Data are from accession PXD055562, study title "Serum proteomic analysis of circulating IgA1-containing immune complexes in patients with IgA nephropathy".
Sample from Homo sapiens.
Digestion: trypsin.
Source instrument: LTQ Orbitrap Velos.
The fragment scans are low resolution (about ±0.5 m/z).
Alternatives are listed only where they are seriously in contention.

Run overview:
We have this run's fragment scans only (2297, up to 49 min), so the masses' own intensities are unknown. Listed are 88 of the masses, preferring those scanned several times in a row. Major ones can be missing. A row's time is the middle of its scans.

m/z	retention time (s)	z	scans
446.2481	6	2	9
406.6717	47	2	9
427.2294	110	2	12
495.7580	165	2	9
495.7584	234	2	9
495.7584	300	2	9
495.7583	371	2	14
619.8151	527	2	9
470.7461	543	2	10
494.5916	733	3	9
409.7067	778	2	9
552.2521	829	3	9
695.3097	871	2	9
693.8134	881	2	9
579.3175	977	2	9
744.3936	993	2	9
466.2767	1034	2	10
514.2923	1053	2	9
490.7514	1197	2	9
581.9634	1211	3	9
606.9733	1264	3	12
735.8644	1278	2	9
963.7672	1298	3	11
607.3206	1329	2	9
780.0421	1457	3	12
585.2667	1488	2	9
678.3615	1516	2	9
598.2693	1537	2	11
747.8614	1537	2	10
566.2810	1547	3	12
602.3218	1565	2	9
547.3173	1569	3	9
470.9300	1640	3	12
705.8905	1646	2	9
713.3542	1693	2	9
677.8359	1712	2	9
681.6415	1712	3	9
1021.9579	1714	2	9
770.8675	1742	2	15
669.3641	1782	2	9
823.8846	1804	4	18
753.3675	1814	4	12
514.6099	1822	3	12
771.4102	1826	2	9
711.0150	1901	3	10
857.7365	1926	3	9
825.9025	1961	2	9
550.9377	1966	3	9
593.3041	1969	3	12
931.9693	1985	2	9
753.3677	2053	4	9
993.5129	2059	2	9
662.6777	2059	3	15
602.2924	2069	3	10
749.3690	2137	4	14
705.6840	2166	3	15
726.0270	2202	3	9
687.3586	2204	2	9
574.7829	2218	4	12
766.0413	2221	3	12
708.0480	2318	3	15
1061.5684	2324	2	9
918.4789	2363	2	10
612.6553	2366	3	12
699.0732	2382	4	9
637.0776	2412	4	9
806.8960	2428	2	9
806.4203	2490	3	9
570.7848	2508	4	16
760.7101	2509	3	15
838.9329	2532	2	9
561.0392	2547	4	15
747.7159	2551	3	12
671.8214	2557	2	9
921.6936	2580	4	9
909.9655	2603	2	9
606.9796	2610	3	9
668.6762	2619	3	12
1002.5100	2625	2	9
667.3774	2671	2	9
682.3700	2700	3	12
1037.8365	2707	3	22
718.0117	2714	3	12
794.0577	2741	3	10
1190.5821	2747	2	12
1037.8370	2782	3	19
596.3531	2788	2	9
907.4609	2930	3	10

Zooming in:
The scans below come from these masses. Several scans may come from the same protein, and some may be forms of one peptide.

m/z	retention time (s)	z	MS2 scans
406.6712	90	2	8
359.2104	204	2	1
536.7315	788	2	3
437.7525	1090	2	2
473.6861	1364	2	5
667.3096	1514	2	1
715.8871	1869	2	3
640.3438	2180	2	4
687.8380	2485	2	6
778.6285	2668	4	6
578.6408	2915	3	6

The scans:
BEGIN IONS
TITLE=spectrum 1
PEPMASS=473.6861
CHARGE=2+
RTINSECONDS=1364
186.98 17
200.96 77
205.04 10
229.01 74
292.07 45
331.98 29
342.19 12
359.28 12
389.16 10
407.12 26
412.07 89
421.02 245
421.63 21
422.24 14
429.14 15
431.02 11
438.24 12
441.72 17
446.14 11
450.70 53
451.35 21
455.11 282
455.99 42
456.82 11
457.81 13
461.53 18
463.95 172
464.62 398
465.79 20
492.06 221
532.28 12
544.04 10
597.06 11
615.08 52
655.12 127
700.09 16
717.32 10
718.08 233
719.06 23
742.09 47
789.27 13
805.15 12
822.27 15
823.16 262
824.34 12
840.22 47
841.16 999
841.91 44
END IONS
Matches:
  DLCGCYSVS (confidence 99%)
From: Immunoglobulin heavy constant alpha 1 (IGHA1, P01876) (or a close relative)
Identified fragments: y3 = 292.07, y4 = 455.11, y6 = 615.08, y7 = 718.08, b2 = 229.01, b3 = 331.98, b5 = 492.06, b6 = 655.12, b7 = 742.09, b8 = 841.16, b8-H2O = 823.16, a2 = 200.96, precursor-H2O(2+) = 464.62, y4 isotope = 455.99, y7 isotope = 719.06, b8-H2O isotope = 824.34

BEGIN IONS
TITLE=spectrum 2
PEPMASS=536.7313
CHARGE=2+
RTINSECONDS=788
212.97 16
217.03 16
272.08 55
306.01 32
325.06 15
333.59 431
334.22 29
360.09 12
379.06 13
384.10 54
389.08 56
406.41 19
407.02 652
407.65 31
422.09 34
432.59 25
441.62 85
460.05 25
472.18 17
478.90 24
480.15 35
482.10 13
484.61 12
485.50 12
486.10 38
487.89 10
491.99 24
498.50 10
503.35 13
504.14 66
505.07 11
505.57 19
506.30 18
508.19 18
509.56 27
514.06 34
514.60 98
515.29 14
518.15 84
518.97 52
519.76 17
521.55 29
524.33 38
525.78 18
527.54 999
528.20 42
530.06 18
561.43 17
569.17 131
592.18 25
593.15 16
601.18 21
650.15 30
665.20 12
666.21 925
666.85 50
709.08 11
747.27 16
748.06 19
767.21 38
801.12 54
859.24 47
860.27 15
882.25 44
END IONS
Matches:
  SCDTPPPCPR (confidence 99%)
From: Immunoglobulin heavy constant gamma 3 (IGHG3, P01860)
Identified fragments: y2 = 272.08, y5 = 569.17, y6 = 666.21, y6(2+) = 333.59, y7 = 767.21, y7(2+) = 384.10, y8 = 882.25, y8(2+) = 441.62, b3 = 306.01, b4 = 407.02, b5 = 504.14, b6 = 601.18, b8 = 801.12, b4-H2O = 389.08, b5-H2O = 486.10, precursor-H2O(2+) = 527.54, b5 isotope = 505.07

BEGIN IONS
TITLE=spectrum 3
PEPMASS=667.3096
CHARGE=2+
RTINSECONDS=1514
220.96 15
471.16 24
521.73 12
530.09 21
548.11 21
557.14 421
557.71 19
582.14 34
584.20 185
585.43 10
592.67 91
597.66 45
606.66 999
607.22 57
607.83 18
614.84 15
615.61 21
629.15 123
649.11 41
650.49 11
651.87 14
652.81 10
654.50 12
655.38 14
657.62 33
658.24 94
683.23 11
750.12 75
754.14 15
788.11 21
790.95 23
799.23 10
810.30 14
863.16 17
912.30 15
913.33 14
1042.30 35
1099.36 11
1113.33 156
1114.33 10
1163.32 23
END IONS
Matches:
  AVGDKLPECEAVC (confidence 99%)
From: Haptoglobin (HP, P00738) (or a close relative)
Identified fragments: y2 = 220.96, y7 = 750.12, y11 = 1163.32, y11(2+) = 582.14, b5 = 471.16, b6 = 584.20, b8 = 810.30, b10 = 1042.30, b11 = 1113.33, b11(2+) = 557.14, b12(2+) = 606.66, b11-H2O(2+) = 548.11, b12-H2O(2+) = 597.66, precursor-H2O(2+) = 658.24, b11 isotope = 1114.33

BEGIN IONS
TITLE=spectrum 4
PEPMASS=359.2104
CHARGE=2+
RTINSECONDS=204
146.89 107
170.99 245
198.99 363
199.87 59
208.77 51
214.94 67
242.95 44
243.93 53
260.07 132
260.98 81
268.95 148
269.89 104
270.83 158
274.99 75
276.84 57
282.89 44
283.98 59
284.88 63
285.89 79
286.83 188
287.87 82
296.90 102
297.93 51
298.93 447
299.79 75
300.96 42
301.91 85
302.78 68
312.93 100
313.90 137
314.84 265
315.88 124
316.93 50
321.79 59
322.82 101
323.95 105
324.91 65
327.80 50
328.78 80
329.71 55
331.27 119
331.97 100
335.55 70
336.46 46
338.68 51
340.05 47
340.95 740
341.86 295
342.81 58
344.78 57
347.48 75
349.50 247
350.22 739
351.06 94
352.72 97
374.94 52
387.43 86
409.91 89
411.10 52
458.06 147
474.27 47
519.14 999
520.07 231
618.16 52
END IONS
Matches:
  VVGSDLK (confidence 90%)
From: Immunoglobulin delta heavy chain (P0DOX3) (or a close relative)
Identified fragments: y1 = 146.89, y2 = 260.07, y5 = 519.14, y6 = 618.16, b2 = 198.99, b5 = 458.06, a2 = 170.99, precursor-H2O(2+) = 350.22, y5 isotope = 520.07

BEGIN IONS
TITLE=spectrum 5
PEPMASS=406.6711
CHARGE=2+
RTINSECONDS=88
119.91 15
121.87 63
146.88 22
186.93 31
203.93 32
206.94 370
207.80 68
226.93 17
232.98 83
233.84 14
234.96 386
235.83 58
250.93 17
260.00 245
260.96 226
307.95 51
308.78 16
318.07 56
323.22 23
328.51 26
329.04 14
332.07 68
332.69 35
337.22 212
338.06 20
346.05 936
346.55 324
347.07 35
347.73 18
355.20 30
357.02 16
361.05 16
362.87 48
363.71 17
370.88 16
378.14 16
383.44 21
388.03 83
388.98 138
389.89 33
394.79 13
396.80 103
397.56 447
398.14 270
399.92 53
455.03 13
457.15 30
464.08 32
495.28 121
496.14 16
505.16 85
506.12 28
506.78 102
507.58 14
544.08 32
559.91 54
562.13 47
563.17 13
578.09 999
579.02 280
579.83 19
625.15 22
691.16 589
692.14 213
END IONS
Matches:
  SFNRGEC (confidence 99%)
From: Immunoglobulin kappa constant (IGKC, P01834) (or a close relative)
Identified fragments: y1 = 121.87, y3 = 307.95, y4 = 464.08, y5 = 578.09, b2 = 234.96, b4 = 505.16, b5 = 562.13, b6 = 691.16, b6(2+) = 346.05, b3-NH3 = 332.07, b5-H2O = 544.08, a2 = 206.94, y2-H2O or y4(2+) = 232.98, precursor-H2O(2+) = 397.56, b4 isotope = 506.12, b5 isotope = 563.17, y5 isotope = 579.02, b6 isotope = 692.14

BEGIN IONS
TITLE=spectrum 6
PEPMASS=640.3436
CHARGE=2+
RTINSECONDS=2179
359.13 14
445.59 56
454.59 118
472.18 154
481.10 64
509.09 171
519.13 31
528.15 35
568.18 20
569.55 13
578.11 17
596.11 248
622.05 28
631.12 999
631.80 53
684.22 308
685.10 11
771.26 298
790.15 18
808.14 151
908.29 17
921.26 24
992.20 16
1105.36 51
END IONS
Matches:
  KTELFCQALAR (confidence 30%)
  other (confidence 70%)
From: Nesprin-2 (SYNE2, Q8WXH0), if the peptide is right
Identified fragments: y7 = 808.14, b4 = 472.18, b10 = 1105.36, b9-NH3(2+) or b9-H2O(2+) = 509.09, precursor-H2O(2+) = 631.12

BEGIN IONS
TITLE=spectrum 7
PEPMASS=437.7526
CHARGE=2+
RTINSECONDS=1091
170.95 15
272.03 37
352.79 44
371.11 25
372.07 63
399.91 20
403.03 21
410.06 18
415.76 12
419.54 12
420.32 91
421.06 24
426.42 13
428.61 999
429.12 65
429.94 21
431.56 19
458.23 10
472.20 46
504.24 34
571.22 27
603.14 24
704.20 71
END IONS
Matches: none found

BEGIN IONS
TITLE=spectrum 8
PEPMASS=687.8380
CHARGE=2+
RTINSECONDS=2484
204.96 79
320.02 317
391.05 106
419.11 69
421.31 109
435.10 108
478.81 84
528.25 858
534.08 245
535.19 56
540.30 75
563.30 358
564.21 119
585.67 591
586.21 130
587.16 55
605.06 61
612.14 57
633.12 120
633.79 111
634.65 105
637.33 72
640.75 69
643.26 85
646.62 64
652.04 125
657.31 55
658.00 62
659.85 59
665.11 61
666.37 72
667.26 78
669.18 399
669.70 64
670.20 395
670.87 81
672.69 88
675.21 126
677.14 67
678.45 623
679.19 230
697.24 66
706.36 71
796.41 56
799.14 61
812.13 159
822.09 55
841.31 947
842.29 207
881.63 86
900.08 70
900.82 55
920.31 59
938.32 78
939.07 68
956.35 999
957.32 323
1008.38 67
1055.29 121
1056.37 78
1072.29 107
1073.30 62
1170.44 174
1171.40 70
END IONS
Matches:
  GFDVDYDFLKR (confidence 99%)
From: Inter-alpha-trypsin inhibitor heavy chain H2 (ITIH2, P19823)
Identified fragments: y4 = 563.30, y6 = 841.31, y6(2+) = 421.31, y7 = 956.35, y7(2+) = 478.81, y8(2+) = 528.25, y9 = 1170.44, y9(2+) = 585.67, b2 = 204.96, b3 = 320.02, b4 = 419.11, b5 = 534.08, b6 = 697.24, b7 = 812.13, b9 = 1072.29, y7-H2O = 938.32, a4 = 391.05, y8 or b9-NH3 = 1055.29, b5 isotope = 535.19, y4 isotope = 564.21, y6 isotope = 842.29, y7 isotope = 957.32, b9 isotope = 1073.30, y9 isotope = 1171.40

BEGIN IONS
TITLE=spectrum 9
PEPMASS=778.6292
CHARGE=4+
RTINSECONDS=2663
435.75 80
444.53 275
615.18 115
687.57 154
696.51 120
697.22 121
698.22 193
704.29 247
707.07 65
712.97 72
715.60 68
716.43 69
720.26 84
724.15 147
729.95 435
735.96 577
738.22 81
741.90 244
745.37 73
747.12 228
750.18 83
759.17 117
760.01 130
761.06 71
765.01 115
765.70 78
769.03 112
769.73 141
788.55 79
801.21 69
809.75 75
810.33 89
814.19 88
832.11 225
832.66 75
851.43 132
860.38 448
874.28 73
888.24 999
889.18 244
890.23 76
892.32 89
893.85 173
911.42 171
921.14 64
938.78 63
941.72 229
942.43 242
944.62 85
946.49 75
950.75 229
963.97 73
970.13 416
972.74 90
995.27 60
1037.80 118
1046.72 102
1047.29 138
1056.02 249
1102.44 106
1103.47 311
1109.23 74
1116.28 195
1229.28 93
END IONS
Matches:
  NFPPSQDASGDLYTTSSQLTLPATQCLAGK (confidence 90%)
From: Immunoglobulin heavy constant alpha 1 (IGHA1, P01876)
Identified fragments: y7 = 720.26, y9 = 888.24, y11 = 1102.44, y16(2+) = 810.33, y17(2+) = 860.38, y18(2+) = 942.43, b11 = 1116.28, b21-H2O(2+) = 1103.47, y20(2+) or b20(2+) = 1056.02, y9 isotope = 889.18

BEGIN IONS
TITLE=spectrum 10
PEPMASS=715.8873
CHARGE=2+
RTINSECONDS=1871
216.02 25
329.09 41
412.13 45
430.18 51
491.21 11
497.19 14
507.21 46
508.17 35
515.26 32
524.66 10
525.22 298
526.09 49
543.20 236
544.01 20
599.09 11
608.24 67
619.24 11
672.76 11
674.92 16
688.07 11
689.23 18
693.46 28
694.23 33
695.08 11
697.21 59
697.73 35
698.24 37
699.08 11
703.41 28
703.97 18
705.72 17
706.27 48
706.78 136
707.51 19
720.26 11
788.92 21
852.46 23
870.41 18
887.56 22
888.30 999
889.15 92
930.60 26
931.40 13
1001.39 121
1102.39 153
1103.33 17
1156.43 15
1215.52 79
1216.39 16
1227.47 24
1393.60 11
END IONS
Matches:
  SQLTLPATQCLAGK (confidence 99%)
From: Immunoglobulin heavy constant alpha 1 (IGHA1, P01876)
Identified fragments: y6 = 619.24, y9 = 888.30, y10 = 1001.39, y11 = 1102.39, y12 = 1215.52, y12(2+) = 608.24, b2 = 216.02, b3 = 329.09, b4 = 430.18, b5 = 543.20, b12 = 1227.47, b4-H2O = 412.13, b5-H2O = 525.22, b7-NH3 = 694.23, a5 = 515.26, precursor-H2O(2+) = 706.78, b5 isotope = 544.01, b7-NH3 isotope = 695.08, y9 isotope = 889.15, y11 isotope = 1103.33, y12 isotope = 1216.39

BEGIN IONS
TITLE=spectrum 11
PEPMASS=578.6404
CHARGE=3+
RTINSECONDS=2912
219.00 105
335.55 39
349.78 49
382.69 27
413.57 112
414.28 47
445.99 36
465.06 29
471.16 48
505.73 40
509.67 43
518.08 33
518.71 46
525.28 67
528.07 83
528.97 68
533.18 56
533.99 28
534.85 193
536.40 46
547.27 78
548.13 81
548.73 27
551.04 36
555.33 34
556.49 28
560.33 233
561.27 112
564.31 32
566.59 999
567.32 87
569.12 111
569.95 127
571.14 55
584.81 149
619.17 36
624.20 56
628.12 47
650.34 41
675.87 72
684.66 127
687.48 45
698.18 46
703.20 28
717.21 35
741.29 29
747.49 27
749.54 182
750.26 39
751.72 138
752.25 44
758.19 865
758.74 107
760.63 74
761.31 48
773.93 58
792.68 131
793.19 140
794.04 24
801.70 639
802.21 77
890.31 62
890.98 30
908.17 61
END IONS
Matches:
  NVKENIQDNISLFSL (confidence 99%)
From: Inter-alpha-trypsin inhibitor heavy chain H2 (ITIH2, P19823)
Identified fragments: y2 = 219.00, y8 = 908.17, b6 = 698.18, b7(2+) = 413.57, b9(2+) = 528.07, b10(2+) = 584.81, b12(2+) = 684.66, b13(2+) = 758.19, b14(2+) = 801.70, y5-H2O = 548.13, y13-H2O(2+) = 751.72, b14-H2O(2+) = 792.68

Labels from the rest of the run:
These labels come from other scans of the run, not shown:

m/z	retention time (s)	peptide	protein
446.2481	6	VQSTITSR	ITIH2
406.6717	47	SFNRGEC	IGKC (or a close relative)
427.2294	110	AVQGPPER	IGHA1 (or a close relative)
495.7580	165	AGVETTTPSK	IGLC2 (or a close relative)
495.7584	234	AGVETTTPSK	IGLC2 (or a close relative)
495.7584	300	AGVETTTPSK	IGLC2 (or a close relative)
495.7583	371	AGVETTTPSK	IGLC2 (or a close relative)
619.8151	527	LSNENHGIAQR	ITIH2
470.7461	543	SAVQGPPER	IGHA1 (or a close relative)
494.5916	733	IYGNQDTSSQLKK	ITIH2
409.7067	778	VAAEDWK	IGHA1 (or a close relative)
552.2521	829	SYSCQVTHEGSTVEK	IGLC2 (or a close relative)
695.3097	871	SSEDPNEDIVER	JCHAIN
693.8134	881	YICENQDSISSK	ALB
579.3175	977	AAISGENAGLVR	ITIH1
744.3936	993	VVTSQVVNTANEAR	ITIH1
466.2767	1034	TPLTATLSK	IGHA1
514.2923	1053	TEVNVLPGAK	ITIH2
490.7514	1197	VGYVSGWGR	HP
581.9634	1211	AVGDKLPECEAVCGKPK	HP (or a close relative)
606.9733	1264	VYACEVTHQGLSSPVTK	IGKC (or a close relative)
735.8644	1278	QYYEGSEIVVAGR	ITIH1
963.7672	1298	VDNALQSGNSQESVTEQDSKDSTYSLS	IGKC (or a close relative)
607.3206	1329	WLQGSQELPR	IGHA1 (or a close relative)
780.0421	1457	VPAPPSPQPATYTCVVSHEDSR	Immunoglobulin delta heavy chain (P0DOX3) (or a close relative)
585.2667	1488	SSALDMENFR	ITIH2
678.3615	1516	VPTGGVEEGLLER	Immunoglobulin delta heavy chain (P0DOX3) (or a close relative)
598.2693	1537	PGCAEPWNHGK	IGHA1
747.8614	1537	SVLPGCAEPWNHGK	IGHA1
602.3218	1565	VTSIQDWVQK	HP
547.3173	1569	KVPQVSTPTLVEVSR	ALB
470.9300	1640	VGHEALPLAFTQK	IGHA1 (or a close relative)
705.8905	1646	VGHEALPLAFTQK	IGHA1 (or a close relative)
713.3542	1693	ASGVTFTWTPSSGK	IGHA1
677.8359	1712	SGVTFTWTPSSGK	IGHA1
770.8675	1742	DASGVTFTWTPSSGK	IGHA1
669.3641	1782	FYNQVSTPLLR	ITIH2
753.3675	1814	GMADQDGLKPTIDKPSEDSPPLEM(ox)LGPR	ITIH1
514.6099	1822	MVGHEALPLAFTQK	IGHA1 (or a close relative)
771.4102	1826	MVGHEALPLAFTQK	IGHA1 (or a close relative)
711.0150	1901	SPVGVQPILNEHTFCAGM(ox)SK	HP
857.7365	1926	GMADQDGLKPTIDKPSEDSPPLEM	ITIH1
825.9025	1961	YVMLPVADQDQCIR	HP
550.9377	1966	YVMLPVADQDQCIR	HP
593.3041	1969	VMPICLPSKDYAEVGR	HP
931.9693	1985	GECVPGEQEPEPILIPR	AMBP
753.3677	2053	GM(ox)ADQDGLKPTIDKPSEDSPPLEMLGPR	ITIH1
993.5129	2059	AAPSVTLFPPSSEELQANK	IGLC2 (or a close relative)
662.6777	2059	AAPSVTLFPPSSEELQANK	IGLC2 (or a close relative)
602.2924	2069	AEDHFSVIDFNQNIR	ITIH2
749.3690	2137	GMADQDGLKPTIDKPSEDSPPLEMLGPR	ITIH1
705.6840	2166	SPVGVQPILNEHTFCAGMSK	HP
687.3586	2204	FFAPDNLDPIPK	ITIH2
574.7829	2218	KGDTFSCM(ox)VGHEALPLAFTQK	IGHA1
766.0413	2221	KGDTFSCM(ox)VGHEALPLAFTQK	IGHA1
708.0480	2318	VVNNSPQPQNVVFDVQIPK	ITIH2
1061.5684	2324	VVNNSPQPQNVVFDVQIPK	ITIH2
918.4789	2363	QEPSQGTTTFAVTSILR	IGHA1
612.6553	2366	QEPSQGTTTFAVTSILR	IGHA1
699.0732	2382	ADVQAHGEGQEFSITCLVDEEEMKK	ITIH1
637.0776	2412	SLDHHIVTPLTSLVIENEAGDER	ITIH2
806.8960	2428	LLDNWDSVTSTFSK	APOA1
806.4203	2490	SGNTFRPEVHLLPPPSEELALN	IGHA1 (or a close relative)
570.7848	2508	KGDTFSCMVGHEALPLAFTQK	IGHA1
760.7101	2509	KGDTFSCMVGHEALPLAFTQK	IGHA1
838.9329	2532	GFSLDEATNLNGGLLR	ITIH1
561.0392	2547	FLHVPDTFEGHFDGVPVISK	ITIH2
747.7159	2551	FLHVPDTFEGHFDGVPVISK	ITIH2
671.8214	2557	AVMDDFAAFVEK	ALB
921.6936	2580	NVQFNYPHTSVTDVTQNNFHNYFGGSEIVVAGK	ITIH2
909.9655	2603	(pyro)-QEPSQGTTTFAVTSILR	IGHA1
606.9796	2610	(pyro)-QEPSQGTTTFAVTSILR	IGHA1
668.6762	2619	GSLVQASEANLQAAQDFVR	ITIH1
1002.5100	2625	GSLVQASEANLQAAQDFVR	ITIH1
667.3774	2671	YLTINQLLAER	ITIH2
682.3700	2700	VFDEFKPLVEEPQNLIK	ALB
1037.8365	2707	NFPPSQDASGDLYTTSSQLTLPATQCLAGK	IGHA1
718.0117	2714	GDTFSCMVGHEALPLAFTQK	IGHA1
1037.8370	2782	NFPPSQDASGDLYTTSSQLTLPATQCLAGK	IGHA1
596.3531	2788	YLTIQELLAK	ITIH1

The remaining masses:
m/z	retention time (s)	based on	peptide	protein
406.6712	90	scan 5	SFNRGEC	IGKC (or a close relative)
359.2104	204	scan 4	VVGSDLK	Immunoglobulin delta heavy chain (P0DOX3) (or a close relative)
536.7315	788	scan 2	SCDTPPPCPR	IGHG3
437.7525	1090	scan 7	not assigned	-
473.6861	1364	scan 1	DLCGCYSVS	IGHA1 (or a close relative)
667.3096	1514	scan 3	AVGDKLPECEAVC	HP (or a close relative)
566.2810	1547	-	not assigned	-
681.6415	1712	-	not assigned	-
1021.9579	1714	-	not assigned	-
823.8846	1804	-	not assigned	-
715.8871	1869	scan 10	SQLTLPATQCLAGK	IGHA1
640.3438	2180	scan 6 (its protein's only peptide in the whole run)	KTELFCQALAR (only a guess)	SYNE2, if the peptide is right (rests on one peptide)
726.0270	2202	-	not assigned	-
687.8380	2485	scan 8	GFDVDYDFLKR	ITIH2
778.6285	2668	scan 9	NFPPSQDASGDLYTTSSQLTLPATQCLAGK	IGHA1
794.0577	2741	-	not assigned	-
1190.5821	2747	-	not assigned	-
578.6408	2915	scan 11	NVKENIQDNISLFSL	ITIH2
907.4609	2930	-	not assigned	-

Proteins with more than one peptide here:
- Scans 1, 9 and 10: 3 peptides of Immunoglobulin heavy constant alpha 1 (IGHA1, P01876). These scans cover residues 52-81 and 178-186 of its 398 residues. 1 of the peptides could also come from a close relative.
- Scans 8 and 11: 2 peptides of Inter-alpha-trypsin inhibitor heavy chain H2 (ITIH2, P19823). These scans cover residues 437-451 and 454-464 of its 946 residues.